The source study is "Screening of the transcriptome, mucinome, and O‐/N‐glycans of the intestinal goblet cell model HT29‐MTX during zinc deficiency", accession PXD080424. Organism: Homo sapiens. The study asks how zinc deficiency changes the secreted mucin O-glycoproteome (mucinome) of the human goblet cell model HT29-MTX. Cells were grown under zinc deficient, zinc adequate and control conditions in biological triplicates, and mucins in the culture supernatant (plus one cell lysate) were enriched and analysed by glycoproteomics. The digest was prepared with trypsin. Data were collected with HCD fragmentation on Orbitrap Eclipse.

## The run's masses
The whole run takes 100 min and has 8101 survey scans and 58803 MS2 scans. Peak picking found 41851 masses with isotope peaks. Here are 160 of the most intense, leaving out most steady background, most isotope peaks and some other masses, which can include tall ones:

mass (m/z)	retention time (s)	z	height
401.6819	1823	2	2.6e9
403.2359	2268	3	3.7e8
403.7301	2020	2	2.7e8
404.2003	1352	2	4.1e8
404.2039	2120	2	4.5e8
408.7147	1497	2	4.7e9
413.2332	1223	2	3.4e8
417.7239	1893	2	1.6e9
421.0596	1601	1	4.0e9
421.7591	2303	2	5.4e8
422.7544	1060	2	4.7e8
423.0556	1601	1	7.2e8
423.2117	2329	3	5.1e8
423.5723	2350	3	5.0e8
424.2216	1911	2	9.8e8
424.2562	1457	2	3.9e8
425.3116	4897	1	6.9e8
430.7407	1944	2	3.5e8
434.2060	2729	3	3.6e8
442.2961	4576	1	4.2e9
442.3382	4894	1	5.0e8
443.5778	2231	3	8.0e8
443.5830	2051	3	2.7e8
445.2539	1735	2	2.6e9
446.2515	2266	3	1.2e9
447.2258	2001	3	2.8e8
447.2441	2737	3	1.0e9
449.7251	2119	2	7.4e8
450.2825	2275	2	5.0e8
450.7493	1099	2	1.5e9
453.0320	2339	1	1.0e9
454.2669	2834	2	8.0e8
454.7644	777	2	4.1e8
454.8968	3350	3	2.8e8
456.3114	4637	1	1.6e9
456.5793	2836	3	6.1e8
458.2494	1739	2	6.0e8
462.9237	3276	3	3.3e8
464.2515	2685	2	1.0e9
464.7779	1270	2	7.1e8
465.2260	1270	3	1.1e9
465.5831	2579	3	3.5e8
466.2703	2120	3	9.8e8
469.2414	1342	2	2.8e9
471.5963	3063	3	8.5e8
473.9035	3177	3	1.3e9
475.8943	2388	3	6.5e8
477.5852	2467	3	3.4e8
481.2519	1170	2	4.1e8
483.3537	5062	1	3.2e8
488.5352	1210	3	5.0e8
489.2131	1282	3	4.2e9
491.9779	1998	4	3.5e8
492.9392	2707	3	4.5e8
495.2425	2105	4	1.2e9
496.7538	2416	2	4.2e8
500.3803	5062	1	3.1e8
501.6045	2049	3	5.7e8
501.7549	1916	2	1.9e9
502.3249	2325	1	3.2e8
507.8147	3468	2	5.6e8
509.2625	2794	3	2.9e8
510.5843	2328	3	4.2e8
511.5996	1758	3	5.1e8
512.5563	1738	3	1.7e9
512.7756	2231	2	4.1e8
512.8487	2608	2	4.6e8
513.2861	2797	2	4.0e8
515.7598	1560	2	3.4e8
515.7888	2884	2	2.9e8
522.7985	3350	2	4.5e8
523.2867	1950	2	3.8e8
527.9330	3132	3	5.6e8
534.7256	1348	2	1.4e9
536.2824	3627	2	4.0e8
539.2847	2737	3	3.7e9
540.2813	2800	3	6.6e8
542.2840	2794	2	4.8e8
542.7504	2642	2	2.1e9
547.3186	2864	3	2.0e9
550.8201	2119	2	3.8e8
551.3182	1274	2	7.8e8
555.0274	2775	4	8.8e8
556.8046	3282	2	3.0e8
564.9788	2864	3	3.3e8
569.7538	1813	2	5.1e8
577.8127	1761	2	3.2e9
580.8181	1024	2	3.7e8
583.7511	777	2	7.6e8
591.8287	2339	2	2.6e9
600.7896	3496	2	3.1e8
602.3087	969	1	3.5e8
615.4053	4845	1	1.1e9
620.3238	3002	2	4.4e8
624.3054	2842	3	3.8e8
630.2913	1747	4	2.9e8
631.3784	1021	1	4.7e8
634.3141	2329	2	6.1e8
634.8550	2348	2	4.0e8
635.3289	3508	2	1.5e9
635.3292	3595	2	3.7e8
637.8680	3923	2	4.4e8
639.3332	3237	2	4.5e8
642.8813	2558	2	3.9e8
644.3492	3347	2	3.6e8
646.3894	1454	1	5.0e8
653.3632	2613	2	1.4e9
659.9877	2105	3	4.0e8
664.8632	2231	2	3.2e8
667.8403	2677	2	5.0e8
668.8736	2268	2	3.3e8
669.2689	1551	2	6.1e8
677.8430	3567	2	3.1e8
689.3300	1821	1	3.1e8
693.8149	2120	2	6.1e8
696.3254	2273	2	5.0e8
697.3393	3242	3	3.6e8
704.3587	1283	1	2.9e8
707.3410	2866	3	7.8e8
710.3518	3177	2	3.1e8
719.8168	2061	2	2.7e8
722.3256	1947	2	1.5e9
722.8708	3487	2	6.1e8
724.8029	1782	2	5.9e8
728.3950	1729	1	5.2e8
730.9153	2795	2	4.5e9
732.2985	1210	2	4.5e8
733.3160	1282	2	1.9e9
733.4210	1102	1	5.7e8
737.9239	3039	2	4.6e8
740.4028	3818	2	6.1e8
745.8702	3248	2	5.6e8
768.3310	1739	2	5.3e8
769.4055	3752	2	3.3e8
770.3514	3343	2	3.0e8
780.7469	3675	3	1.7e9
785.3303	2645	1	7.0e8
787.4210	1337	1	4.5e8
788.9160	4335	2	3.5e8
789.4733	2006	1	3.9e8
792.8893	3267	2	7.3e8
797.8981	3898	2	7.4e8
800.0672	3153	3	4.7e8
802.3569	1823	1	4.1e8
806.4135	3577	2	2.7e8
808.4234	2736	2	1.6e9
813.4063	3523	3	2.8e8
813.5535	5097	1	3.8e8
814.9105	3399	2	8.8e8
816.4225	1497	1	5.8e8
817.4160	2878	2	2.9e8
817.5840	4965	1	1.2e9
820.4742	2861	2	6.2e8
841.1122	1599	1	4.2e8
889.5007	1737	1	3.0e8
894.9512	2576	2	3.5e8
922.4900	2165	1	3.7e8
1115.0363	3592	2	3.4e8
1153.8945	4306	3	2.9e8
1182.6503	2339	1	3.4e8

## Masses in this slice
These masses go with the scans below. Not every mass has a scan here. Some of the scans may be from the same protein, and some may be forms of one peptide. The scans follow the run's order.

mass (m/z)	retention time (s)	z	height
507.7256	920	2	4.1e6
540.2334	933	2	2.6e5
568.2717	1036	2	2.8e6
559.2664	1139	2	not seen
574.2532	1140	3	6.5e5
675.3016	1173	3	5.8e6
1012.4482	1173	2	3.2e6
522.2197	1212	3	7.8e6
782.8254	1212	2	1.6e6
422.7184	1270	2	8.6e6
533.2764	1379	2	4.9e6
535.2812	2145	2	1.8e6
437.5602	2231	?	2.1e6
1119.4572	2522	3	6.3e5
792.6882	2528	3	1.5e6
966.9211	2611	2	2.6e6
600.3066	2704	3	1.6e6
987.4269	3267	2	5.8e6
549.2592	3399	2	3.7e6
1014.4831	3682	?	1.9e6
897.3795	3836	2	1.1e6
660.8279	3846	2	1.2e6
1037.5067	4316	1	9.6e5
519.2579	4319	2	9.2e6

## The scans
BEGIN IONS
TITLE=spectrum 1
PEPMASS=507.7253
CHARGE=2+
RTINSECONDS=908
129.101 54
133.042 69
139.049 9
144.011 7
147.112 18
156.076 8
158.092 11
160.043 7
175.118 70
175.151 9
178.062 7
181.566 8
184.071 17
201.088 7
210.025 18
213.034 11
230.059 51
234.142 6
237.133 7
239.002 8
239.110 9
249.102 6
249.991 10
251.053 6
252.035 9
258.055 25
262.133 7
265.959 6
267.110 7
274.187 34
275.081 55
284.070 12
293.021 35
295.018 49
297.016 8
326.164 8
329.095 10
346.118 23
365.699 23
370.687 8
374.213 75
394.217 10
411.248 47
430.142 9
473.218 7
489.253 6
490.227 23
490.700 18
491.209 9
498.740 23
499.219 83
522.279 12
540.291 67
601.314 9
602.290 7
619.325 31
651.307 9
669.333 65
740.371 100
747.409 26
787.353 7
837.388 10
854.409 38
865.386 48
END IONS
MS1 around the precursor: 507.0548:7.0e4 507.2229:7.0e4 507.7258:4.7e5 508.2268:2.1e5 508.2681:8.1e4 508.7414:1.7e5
Best hit: C(+57.02)NAEEHVR
Certainty: 0.99
What each peak is: y(1) = 175.118, y(2) = 274.187, y(3) = 411.248, y(4) = 540.291, y(5) = 669.333, y(6) = 740.371, y(6)++ = 370.687, y(7) = 854.409, b(2) = 275.081, b(3) = 346.118, y(1)-NH3 = 158.092, y(3)-NH3 = 394.217, y(4)-H2O = 522.279, y(4)-NH3++ = 262.133, y(5)-H2O++ = 326.164, y(7)-NH3 = 837.388, b(2)-NH3 = 258.055, b(3)-NH3 = 329.095, a(1) = 133.042, prec-NH3++ = 499.219, internal-AE = 201.088, internal-HV = 237.133, internal-EH = 267.110

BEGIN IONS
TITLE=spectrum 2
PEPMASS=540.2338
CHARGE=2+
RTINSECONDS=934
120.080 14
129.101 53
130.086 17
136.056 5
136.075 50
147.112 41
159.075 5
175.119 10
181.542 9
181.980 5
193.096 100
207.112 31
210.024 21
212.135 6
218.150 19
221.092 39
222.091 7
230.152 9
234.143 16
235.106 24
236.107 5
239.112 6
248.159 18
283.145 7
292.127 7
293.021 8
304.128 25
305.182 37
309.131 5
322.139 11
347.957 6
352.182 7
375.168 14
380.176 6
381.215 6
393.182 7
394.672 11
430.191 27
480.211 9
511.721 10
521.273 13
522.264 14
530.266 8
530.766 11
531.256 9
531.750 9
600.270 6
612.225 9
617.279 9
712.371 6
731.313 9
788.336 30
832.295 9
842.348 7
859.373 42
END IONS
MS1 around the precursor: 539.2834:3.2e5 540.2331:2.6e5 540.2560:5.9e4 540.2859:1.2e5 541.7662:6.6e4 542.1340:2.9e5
Best hit: GYAGNHCETK
Certainty: 0.99
What each peak is: y(1) = 147.112, y(2) = 248.159, y(4) = 480.211, y(5) = 617.279, y(6) = 731.313, y(7) = 788.336, y(7)++ = 394.672, y(8) = 859.373, y(8)++ = 430.191, y(9)++ = 511.721, b(2) = 221.092, b(3) = 292.127, b(8) = 832.295, y(1)-H2O = 129.101, y(1)-NH3 = 130.086, y(2)-H2O = 230.152, y(8)-NH3 = 842.348, a(2) = 193.096, internal-YA-CO = 207.112, internal-YA = 235.106, internal-GNH = 309.131, imm. Y = 136.075

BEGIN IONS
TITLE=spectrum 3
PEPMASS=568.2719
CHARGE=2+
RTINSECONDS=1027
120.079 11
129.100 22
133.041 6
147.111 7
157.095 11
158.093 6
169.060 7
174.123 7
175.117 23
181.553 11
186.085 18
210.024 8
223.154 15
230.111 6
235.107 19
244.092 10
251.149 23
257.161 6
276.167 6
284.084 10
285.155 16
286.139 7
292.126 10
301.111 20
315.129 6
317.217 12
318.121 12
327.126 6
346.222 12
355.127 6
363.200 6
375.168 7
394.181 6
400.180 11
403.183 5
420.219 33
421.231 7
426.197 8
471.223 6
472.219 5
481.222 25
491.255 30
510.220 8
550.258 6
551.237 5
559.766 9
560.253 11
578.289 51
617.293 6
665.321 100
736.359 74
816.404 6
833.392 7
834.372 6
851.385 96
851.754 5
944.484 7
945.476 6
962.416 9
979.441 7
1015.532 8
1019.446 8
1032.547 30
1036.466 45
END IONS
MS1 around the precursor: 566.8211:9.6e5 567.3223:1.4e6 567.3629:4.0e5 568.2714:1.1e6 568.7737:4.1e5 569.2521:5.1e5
Best hit: VGQDASSAGSTR
Certainty: 0.99
What each peak is: y(1) = 175.117, y(2) = 276.167, y(3) = 363.200, y(4) = 420.219, y(5) = 491.255, y(6) = 578.289, y(7) = 665.321, y(8) = 736.359, y(9) = 851.385, y(9)++ = 426.197, y(10) = 979.441, y(11) = 1036.466, b(2) = 157.095, b(3) = 285.155, b(4) = 400.180, b(5) = 471.223, y(1)-NH3 = 158.093, y(9)-NH3 = 834.372, y(10)-NH3 = 962.416, y(10)-H2O++ = 481.222, y(11)-NH3 = 1019.446, y(11)-NH3++ = 510.220, a(2) = 129.100, a(3) = 257.161, prec-NH3++ = 559.766, internal-GQ = 186.085, internal-QD = 244.092, internal-QDA = 315.129

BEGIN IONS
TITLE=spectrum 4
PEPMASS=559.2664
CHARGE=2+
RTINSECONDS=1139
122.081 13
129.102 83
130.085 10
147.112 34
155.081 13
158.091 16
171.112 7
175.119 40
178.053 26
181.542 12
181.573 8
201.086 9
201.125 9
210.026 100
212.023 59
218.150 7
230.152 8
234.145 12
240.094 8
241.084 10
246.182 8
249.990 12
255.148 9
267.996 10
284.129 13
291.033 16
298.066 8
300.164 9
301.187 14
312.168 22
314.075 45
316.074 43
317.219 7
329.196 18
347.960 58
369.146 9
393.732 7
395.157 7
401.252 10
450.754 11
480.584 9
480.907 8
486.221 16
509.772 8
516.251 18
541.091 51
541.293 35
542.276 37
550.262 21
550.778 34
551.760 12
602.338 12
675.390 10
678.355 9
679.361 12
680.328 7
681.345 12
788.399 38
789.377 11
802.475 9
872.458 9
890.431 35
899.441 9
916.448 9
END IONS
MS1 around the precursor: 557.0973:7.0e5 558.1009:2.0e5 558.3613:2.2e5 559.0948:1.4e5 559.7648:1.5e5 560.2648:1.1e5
Best hit: not identified

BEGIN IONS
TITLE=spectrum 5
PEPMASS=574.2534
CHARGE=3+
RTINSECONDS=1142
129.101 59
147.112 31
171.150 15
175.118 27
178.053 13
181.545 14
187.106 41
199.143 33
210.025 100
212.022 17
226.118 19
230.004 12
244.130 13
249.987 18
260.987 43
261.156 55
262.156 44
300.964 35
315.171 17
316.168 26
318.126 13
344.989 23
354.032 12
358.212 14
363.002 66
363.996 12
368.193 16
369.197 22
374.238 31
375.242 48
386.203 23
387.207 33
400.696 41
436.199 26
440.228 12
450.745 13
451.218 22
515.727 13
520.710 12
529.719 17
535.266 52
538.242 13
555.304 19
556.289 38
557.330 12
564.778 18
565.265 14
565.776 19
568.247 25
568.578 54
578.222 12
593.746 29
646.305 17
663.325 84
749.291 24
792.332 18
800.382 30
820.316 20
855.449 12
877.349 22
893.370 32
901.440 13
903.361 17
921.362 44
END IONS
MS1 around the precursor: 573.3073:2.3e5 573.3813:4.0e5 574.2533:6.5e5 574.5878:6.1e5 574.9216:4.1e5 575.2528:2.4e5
Best hit: RC(+57.02)TC(+57.02)NGATHQVTC(+57.02)R
Certainty: 0.99
What each peak is: y(1) = 175.118, y(3) = 436.199, y(4) = 535.266, y(5) = 663.325, y(6) = 800.382, y(6)++ = 400.696, y(7) = 901.440, y(7)++ = 451.218, b(4) = 578.222, b(6) = 749.291, b(7) = 820.316, b(8) = 921.362, b(9)++ = 529.719, b(10)++ = 593.746, y(2)-NH3 = 318.126, y(5)-NH3 = 646.305, b(8)-H2O = 903.361, b(9)-H2O++ = 520.710, a(8) = 893.370, prec-H2O+++ = 568.247, prec-NH3+++ = 568.578

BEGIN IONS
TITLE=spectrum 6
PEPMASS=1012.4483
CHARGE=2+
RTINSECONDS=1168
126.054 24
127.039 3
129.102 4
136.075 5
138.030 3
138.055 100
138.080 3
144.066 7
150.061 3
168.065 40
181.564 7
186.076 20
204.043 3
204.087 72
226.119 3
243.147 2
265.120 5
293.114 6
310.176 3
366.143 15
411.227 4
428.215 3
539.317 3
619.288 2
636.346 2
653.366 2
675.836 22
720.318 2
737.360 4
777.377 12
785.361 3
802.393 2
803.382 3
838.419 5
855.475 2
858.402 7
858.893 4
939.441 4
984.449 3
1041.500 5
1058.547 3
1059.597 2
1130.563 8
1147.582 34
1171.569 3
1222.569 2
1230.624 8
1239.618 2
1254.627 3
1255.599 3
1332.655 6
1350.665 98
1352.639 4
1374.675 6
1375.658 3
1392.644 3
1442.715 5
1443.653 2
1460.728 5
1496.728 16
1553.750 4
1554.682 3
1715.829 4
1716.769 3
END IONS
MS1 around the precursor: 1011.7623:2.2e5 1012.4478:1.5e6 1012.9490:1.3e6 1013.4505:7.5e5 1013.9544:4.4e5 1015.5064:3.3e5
Best hit: YETTNKTYK, glycosylated (about 876 Da of glycan, composition uncertain)
Certainty: 0.90
What each peak is: y(2) = 310.176, y(3) = 411.227, y(4) = 539.317, y(5) = 653.366, b(2) = 293.114, b(6) = 737.360, y(1)-H2O = 129.102, y(5)-NH3 = 636.346, y(7)-NH3 = 838.419, b(6)-NH3 = 720.318, b(8)-NH3 = 984.449, a(2) = 265.120, ox HexNAc fragment = 138.055, ox HexNAc fragment = 144.066, ox HexNAc-2H2O = 168.065, ox HexNAc-H2O = 186.076, ox HexNAc = 204.087, ox HexHexNAc = 366.143, Y1++ = 675.836, Y2++ = 777.377, Y3++ = 858.402, Y0 = 1147.582, Y1 = 1350.665, Y1+Fuc = 1496.728, Y2 = 1553.750, internal-NK = 243.147, imm. Y = 136.075

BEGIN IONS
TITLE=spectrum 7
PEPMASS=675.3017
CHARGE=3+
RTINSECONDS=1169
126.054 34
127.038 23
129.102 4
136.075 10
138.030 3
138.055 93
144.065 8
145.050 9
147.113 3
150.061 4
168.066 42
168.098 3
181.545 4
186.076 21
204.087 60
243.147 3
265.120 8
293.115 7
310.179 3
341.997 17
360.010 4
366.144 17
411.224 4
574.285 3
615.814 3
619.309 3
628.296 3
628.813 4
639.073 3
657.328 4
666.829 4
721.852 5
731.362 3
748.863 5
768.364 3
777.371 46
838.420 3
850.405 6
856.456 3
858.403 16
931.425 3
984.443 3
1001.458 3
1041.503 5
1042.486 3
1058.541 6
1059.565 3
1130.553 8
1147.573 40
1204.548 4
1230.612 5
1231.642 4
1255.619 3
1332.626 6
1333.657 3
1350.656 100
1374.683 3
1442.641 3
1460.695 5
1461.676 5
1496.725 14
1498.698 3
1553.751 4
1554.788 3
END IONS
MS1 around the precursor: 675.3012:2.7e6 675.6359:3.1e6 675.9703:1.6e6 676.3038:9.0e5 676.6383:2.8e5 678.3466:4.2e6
Best hit: YETTN(+876.32)KTYK
Certainty: 0.90
What each peak is: y(1) = 147.113, y(2) = 310.179, y(3) = 411.224, b(2) = 293.115, b(8) = 1001.458, y(1)-H2O = 129.102, y(7)-NH3 = 838.420, b(8)-NH3 = 984.443, a(2) = 265.120, ox HexNAc fragment = 138.055, ox HexNAc fragment = 144.065, ox HexNAc-2H2O = 168.066, ox HexNAc-H2O = 186.076, ox HexNAc = 204.087, ox HexHexNAc = 366.144, Y0++ = 574.285, Y1+Fuc++ = 748.863, Y2++ = 777.371, Y2+Fuc++ = 850.405, Y3++ = 858.403, Y0 = 1147.573, Y1 = 1350.656, Y1+Fuc = 1496.725, internal-NK = 243.147, imm. Y = 136.075

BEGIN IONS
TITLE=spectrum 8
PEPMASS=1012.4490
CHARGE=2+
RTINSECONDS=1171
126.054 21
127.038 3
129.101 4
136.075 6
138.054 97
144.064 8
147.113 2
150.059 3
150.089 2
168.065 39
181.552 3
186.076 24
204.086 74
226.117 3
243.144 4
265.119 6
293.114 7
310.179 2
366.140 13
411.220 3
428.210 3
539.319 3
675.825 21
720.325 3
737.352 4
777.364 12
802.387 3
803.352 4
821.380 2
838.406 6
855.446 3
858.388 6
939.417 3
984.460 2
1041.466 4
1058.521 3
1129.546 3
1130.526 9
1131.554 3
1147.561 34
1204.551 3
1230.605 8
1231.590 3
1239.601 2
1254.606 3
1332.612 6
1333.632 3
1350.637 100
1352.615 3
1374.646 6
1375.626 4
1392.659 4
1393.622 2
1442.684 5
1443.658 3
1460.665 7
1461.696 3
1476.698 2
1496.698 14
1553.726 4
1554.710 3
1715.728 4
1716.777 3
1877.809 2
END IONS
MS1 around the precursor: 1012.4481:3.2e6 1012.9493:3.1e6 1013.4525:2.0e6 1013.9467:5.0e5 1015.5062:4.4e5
Best hit: YETTN(+876.32)KTYK
Certainty: 0.90
What each peak is: y(1) = 147.113, y(2) = 310.179, y(3) = 411.220, y(4) = 539.319, y(7) = 855.446, b(2) = 293.114, b(6) = 737.352, b(7) = 838.406, y(1)-H2O = 129.101, b(6)-NH3 = 720.325, b(7)-NH3 = 821.380, a(2) = 265.119, ox HexNAc fragment = 138.054, ox HexNAc fragment = 144.064, ox HexNAc-2H2O = 168.065, ox HexNAc-H2O = 186.076, ox HexNAc = 204.086, ox HexHexNAc = 366.140, Y1++ = 675.825, Y2++ = 777.364, Y3++ = 858.388, Y4++ = 939.417, Y0 = 1147.561, Y1 = 1350.637, Y1+Fuc = 1496.698, Y2 = 1553.726, Y4 = 1877.809, internal-NK = 243.144, imm. Y = 136.075

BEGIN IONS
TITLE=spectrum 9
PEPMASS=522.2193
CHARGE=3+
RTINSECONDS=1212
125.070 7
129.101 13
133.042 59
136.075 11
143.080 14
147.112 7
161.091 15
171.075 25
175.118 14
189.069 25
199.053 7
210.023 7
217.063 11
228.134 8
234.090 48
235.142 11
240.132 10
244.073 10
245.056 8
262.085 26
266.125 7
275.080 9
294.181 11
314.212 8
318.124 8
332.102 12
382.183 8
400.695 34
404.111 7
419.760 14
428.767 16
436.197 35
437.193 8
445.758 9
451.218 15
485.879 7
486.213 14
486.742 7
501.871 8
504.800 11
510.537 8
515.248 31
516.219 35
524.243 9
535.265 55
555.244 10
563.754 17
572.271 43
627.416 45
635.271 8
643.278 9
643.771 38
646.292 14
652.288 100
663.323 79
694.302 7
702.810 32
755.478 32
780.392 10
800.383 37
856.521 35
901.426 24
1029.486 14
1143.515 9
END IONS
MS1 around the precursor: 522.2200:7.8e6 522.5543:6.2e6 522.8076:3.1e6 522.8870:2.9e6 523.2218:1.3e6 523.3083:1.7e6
Against scan 5, this peptide measures about 156.10 Da lighter. Recurring here: scan 5's y(1), y(3), y(4), y(5), y(6), y(6)++, y(7) and y(7)++.
Best hit: C(+57.02)TC(+57.02)NGATHQVTC(+57.02)R
Certainty: 0.99
What each peak is: y(1) = 175.118, y(3) = 436.197, y(4) = 535.265, y(5) = 663.323, y(6) = 800.383, y(6)++ = 400.695, y(7) = 901.426, y(7)++ = 451.218, y(8)++ = 486.742, y(9) = 1029.486, y(9)++ = 515.248, y(10)++ = 572.271, y(11)++ = 652.288, y(12)++ = 702.810, b(2) = 262.085, y(2)-NH3 = 318.124, y(5)-NH3 = 646.292, y(10)-NH3++ = 563.754, y(11)-H2O++ = 643.278, y(11)-NH3++ = 643.771, y(12)-NH3++ = 694.302, b(2)-H2O = 244.073, b(3)-H2O = 404.111, a(1) = 133.042, a(2) = 234.090, prec-H2O+++ = 516.219, internal-QV = 228.134, internal-HQ = 266.125, internal-C(+57.02)N = 275.080, internal-C(+57.02)NG = 332.102

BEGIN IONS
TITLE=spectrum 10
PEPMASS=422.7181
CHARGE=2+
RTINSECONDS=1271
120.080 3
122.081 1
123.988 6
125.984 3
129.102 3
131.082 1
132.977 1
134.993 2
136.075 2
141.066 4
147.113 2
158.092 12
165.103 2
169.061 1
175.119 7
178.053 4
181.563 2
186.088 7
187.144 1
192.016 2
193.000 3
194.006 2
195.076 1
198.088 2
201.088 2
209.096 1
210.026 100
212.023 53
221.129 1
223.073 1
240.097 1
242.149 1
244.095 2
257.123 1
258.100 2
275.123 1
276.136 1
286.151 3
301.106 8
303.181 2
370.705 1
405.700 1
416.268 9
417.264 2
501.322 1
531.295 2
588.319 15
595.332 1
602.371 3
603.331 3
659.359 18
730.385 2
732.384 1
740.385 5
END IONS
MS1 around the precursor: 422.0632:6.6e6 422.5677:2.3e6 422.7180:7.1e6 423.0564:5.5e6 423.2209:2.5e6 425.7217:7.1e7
Best hit: NAAGDLQR
Certainty: 0.99
What each peak is: y(1) = 175.119, y(2) = 303.181, y(3) = 416.268, y(4) = 531.295, y(5) = 588.319, y(6) = 659.359, y(7) = 730.385, b(2) = 186.088, b(3) = 257.123, y(2)-NH3 = 286.151, b(2)-NH3 = 169.061, b(3)-NH3 = 240.097, a(2) = 158.092, internal-AGD = 244.095

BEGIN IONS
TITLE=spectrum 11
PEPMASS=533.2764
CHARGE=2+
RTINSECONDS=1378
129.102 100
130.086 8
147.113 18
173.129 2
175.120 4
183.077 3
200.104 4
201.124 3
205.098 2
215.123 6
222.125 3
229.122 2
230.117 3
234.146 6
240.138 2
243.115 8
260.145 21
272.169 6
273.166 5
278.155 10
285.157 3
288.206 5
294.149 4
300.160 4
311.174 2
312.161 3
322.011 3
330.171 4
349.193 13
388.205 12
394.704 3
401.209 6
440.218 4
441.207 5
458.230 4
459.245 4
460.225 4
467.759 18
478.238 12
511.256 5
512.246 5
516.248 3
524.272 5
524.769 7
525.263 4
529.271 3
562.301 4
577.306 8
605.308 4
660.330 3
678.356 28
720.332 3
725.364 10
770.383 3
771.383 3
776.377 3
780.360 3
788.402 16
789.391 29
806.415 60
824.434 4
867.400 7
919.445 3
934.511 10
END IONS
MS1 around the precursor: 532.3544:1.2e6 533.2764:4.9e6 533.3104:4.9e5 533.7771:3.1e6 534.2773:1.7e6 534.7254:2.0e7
Best hit: MKQTVEAMK
Certainty: 0.99
What each peak is: y(1) = 147.113, y(2) = 278.155, y(3) = 349.193, y(4) = 478.238, y(5) = 577.306, y(6) = 678.356, y(7) = 806.415, y(8) = 934.511, y(8)++ = 467.759, b(2) = 260.145, b(3) = 388.205, b(7) = 788.402, b(7)++ = 394.704, b(8) = 919.445, b(8)++ = 460.225, y(1)-H2O = 129.102, y(1)-NH3 = 130.086, y(7)-NH3 = 789.391, y(8)-NH3++ = 459.245, b(2)-NH3 = 243.115, b(7)-NH3 = 771.383, prec-H2O++ = 524.272, prec-NH3++ = 524.769, internal-TV-CO = 173.129, internal-TV = 201.124, internal-VE = 229.122, internal-QT = 230.117, internal-VEA = 300.160, internal-TVE = 330.171, internal-TVEA = 401.209, internal-QTVE = 458.230

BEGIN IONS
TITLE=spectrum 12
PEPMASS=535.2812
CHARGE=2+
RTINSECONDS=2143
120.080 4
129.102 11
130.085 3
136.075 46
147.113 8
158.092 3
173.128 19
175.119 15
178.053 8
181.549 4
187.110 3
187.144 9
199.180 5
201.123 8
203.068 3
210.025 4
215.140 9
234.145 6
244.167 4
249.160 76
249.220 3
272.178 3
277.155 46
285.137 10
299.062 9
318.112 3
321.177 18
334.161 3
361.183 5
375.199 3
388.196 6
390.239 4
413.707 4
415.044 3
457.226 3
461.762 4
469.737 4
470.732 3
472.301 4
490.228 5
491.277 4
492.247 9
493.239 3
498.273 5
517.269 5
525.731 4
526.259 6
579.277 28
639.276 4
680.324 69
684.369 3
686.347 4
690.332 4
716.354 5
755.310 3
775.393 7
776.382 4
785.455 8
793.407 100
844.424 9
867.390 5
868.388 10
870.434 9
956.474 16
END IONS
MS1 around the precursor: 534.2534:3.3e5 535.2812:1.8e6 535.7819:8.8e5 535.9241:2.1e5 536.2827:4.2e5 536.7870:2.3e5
Best hit: LYLTSSTER
Certainty: 0.99
What each peak is: y(1) = 175.119, y(4) = 492.247, y(5) = 579.277, y(6) = 680.324, y(7) = 793.407, y(8) = 956.474, b(2) = 277.155, b(3) = 390.239, y(1)-NH3 = 158.092, y(7)-H2O = 775.393, y(7)-NH3 = 776.382, y(7)-H2O++ = 388.196, y(8)-H2O++ = 469.737, a(2) = 249.160, internal-LT-CO = 187.144, internal-LT = 215.140, imm. Y = 136.075

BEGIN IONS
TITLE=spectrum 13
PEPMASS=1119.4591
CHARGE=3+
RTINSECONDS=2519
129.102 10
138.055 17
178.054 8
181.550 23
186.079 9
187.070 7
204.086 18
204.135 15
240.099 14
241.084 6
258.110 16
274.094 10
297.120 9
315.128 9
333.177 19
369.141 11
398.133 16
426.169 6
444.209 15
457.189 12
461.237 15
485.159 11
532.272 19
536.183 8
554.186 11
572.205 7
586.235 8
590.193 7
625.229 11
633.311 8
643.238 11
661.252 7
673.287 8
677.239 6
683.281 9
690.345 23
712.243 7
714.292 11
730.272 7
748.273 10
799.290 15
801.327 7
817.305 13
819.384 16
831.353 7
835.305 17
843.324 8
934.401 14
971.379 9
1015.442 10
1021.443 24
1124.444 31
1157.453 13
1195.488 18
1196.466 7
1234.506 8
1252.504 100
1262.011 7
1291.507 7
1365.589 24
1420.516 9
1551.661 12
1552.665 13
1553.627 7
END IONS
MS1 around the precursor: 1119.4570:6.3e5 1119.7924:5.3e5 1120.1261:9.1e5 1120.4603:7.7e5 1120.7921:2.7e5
Best hit: EGGGDSSASSPTEEEQEQGEIGACSDEGTAQEGK
Certainty: 0.99
What each peak is: y(2) = 204.135, y(3) = 333.177, y(4) = 461.237, y(5) = 532.272, y(6) = 633.311, y(7) = 690.345, y(8) = 819.384, y(9) = 934.401, y(10) = 1021.443, y(11) = 1124.444, y(12) = 1195.488, y(13) = 1252.504, y(14) = 1365.589, y(16) = 1551.661, b(2) = 187.070, b(8) = 661.252, b(9) = 748.273, b(10) = 835.305, b(14) = 1291.507, b(15) = 1420.516, y(1)-H2O = 129.102, y(4)-NH3 = 444.209, y(13)-H2O = 1234.506, y(17)-H2O++ = 831.353, b(5)-H2O = 398.133, b(6)-H2O = 485.159, b(7)-H2O = 572.205, b(8)-H2O = 643.238, b(9)-H2O = 730.272, b(10)-H2O = 817.305, internal-EQ-H2O = 240.099, internal-EQ = 258.110, internal-EQG-H2O = 297.120, internal-EQG = 315.128, internal-PTEE = 457.189, internal-PTEEE = 586.235, internal-PTEEEQ = 714.292, y(16) iso1 = 1552.665

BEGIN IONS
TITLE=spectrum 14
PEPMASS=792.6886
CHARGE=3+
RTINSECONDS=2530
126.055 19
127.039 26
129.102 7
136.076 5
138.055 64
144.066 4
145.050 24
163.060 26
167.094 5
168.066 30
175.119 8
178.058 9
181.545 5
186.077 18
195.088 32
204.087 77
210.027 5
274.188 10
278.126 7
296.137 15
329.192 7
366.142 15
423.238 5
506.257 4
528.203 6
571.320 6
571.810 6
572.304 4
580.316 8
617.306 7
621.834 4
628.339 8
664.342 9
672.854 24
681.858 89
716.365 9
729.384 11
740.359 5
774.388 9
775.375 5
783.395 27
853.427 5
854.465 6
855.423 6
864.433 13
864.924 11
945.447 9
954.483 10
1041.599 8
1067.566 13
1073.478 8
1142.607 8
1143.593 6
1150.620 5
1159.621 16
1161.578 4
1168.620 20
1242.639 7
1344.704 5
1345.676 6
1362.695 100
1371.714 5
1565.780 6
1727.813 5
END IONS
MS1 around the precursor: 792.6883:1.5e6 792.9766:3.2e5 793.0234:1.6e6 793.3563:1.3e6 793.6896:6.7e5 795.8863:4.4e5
Best hit: GHTLTLN(+1216.42)FTR
Certainty: 0.90
What each peak is: y(1) = 175.119, y(3) = 423.238, b(2) = 195.088, b(3) = 296.137, b(3)-H2O = 278.126, a(2) = 167.094, ox HexNAc fragment = 138.055, ox HexNAc fragment = 144.066, ox HexNAc-2H2O = 168.066, ox HexNAc-H2O = 186.077, ox HexNAc = 204.087, ox HexHexNAc = 366.142, Y0++ = 580.316, Y1++ = 681.858, Y2++ = 783.395, Y3++ = 864.433, Y4++ = 945.447, Y0 = 1159.621, Y1 = 1362.695, Y2 = 1565.780, Y3 = 1727.813

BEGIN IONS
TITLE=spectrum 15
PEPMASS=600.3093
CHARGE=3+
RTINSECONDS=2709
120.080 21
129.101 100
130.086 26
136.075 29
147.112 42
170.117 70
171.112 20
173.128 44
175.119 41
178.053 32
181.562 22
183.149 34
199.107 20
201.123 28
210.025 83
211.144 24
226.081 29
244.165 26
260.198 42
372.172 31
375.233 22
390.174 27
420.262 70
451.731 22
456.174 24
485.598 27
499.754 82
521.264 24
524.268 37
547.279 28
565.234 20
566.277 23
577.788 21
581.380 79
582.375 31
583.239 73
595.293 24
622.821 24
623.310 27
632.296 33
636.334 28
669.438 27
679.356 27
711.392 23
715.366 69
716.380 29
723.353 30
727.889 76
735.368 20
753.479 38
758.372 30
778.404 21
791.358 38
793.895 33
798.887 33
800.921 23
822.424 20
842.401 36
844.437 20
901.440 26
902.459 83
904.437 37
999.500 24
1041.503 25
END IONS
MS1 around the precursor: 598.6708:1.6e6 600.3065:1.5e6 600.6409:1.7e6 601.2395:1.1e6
Best hit: ENTPLLNCAKPDQDIK
Certainty: 0.99
What each peak is: y(1) = 147.112, y(2) = 260.198, y(6) = 715.366, y(10)++ = 566.277, y(11)++ = 622.821, y(12)++ = 679.356, y(13)++ = 727.889, y(13)+++ = 485.598, y(14)++ = 778.404, y(1)-H2O = 129.101, y(1)-NH3 = 130.086, y(9)-H2O = 999.500, b(2)-H2O = 226.081

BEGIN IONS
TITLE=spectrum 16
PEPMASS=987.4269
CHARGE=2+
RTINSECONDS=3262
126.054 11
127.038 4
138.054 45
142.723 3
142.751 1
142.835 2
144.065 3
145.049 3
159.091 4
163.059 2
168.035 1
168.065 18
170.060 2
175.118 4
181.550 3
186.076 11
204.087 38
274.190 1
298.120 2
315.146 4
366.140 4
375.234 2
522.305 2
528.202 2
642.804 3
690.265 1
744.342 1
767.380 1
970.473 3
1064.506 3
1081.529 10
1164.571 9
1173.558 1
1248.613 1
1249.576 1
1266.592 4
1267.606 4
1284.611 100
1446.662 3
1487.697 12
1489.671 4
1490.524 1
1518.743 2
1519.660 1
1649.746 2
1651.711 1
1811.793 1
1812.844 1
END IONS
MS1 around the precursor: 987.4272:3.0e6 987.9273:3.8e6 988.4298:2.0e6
Best hit: WQMN(+892.32)FTVR
Certainty: 0.90
What each peak is: y(1) = 175.118, y(2) = 274.190, y(3) = 375.234, y(4) = 522.305, y(6) = 767.380, b(2) = 315.146, b(2)-NH3 = 298.120, b(5)-NH3 = 690.265, ox HexNAc fragment = 138.054, ox HexNAc fragment = 144.065, ox HexNAc-2H2O = 168.065, ox HexNAc-H2O = 186.076, ox HexNAc = 204.087, ox HexHexNAc = 366.140, ox Hex2HexNAc = 528.202, Y1++ = 642.804, Y2++ = 744.342, Y0 = 1081.529, Y1 = 1284.611, Y2 = 1487.697, Y3 = 1649.746, Y4 = 1811.793, imm. W = 159.091

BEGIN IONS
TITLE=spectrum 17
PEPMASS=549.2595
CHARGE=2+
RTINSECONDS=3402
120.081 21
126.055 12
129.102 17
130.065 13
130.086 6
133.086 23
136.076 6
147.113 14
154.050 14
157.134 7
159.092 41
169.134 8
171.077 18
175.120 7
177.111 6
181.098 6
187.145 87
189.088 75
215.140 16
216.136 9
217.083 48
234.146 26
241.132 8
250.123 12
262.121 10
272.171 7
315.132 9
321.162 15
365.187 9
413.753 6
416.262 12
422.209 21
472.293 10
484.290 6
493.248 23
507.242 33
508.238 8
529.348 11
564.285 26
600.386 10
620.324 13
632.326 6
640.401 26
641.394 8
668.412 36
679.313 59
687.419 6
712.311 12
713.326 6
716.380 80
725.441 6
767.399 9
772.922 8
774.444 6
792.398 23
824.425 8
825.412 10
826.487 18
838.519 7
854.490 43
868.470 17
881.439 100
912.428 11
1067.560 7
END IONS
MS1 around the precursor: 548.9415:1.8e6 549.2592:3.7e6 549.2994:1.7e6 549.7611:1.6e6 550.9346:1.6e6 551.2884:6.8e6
Best hit: SEGGFIWACK
Certainty: 0.99
What each peak is: y(1) = 147.113, y(2) = 250.123, y(3) = 321.162, y(4) = 507.242, y(5) = 620.324, y(6) = 767.399, y(7) = 824.425, y(8) = 881.439, b(2) = 217.083, y(1)-H2O = 129.102, y(1)-NH3 = 130.086, a(2) = 189.088, internal-GGF = 262.121, imm. F = 120.081, imm. W = 159.092

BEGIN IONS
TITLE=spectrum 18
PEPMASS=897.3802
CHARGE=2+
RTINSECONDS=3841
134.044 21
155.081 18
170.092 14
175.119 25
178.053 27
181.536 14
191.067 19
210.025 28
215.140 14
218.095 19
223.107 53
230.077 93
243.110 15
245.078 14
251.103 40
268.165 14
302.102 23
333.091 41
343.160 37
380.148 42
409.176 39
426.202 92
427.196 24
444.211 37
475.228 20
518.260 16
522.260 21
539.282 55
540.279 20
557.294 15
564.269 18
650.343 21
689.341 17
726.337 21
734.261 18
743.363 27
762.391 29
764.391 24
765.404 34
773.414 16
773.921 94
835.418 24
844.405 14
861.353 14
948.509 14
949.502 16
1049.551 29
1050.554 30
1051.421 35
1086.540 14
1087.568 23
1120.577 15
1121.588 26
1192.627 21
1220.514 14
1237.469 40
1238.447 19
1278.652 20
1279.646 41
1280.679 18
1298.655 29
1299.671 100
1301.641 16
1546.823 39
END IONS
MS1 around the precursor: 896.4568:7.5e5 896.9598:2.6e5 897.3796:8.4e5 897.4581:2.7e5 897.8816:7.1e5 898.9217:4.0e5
Best hit: DNLTLWTSENQGDEGD
Certainty: 0.99
What each peak is: y(1) = 134.044, y(2) = 191.067, y(7) = 734.261, y(11) = 1237.469, b(2) = 230.077, b(3) = 343.160, b(4) = 444.211, b(5) = 557.294, b(6) = 743.363, b(7) = 844.405, y(3)-H2O = 302.102, b(4)-H2O = 426.202, b(5)-H2O = 539.282, b(6)-NH3 = 726.337

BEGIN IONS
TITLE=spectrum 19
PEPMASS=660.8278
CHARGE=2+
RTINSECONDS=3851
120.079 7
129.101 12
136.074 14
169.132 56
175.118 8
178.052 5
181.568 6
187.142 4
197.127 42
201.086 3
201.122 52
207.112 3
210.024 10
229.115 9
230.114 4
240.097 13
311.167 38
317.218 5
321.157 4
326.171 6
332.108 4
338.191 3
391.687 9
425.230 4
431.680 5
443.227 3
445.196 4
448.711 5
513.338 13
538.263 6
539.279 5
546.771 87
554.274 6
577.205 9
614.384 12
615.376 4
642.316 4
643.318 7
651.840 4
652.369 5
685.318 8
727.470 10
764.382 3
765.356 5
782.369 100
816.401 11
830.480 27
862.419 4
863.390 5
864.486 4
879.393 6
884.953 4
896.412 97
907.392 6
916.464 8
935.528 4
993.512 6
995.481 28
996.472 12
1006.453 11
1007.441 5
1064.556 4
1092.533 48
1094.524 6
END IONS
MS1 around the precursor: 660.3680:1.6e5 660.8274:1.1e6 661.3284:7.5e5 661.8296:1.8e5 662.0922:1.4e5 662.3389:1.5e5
Best hit: DIPVNPMCIYR
Certainty: 0.99
What each peak is: y(1) = 175.118, y(4) = 554.274, y(5) = 685.318, y(6) = 782.369, y(6)++ = 391.687, y(7) = 896.412, y(7)++ = 448.711, y(8) = 995.481, y(9) = 1092.533, y(9)++ = 546.771, b(2) = 229.115, b(3) = 326.171, b(5) = 539.279, y(2)-NH3 = 321.157, y(7)-NH3 = 879.393, y(9)-NH3++ = 538.263, a(2) = 201.122, internal-PV-CO = 169.132, internal-PV = 197.127, internal-PMC = 332.108, internal-PMCI = 445.196, imm. Y = 136.074

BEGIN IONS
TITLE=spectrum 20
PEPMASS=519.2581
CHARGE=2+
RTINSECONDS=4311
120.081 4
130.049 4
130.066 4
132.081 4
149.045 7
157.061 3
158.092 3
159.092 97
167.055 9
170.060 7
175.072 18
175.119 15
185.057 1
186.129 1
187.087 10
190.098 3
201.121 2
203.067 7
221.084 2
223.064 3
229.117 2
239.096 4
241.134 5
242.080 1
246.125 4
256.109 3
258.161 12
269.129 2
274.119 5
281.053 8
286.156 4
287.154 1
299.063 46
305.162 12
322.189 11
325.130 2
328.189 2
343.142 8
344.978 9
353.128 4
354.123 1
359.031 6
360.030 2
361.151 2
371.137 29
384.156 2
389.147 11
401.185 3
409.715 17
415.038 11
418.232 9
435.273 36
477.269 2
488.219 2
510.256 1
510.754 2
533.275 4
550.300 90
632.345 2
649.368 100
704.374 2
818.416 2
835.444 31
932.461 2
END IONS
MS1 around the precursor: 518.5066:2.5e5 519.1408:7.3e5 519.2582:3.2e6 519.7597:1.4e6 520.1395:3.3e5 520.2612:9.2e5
Best hit: ELNMDLFR
Certainty: 0.95
What each peak is: y(1) = 175.119, y(2) = 322.189, y(3) = 435.273, y(4) = 550.300, b(4) = 488.219, y(1)-NH3 = 158.092, y(2)-NH3 = 305.162, y(4)-NH3 = 533.275, prec-H2O++ = 510.256, imm. F = 120.081, prec-H2O++ iso1 = 510.754

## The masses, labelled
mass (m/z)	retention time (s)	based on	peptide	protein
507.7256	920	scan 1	C(+57.02)NAEEHVR	LAMP1
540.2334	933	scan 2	GYAGNHCETK	MFGE8
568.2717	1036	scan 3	VGQDASSAGSTR	EFNB2
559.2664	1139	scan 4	unknown	-
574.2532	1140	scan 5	RC(+57.02)TC(+57.02)NGATHQVTC(+57.02)R	FCGBP
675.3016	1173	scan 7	YETTN(+876.32)KTYK	LAMP2
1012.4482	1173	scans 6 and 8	YETTNKTYK carrying about 876 Da of N-glycan of unsettled composition	LAMP2
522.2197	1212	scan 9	C(+57.02)TC(+57.02)NGATHQVTC(+57.02)R	FCGBP
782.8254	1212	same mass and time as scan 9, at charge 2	C(+57.02)TC(+57.02)NGATHQVTC(+57.02)R	FCGBP
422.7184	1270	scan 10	NAAGDLQR	FCGBP
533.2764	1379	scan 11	MKQTVEAMK	ITIH2
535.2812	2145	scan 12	LYLTSSTER	ADAM17
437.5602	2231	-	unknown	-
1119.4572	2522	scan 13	EGGGDSSASSPTEEEQEQGEIGACSDEGTAQEGK	MARCKSL1
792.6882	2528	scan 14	GHTLTLN(+1216.42)FTR	LAMP1
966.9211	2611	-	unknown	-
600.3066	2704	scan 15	ENTPLLNCAKPDQDIK	EFNB2
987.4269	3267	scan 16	WQMN(+892.32)FTVR	LAMP2
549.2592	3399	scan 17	SEGGFIWACK	IDH1
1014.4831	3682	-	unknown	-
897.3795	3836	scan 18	DNLTLWTSENQGDEGD	YWHAB
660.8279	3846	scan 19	DIPVNPMCIYR	SERPINC1 of Bos taurus, a contaminant
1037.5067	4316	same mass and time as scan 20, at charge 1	ELNMDLFR	HSPA5
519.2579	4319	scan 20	ELNMDLFR	HSPA5

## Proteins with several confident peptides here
- Scans 1 and 14: 2 peptides of Lysosome-associated membrane glycoprotein 1 (LAMP1, P11279). These scans cover residues 97-106 and 338-345 of its 417 residues.
- Scans 3 and 15: 2 peptides of Ephrin-B2 (EFNB2, P52799). These scans cover residues 94-109 and 164-175 of its 333 residues.
- Scans 5, 9 and 10: 3 peptides of IgGFc-binding protein (FCGBP, Q9Y6R7). These scans cover residues 823-836 and 4902-4909 of its 5405 residues.
- Scans 6, 7, 8 and 16: 2 peptides of Lysosome-associated membrane glycoprotein 2 (LAMP2, P13473). These scans cover residues 46-62 of its 410 residues.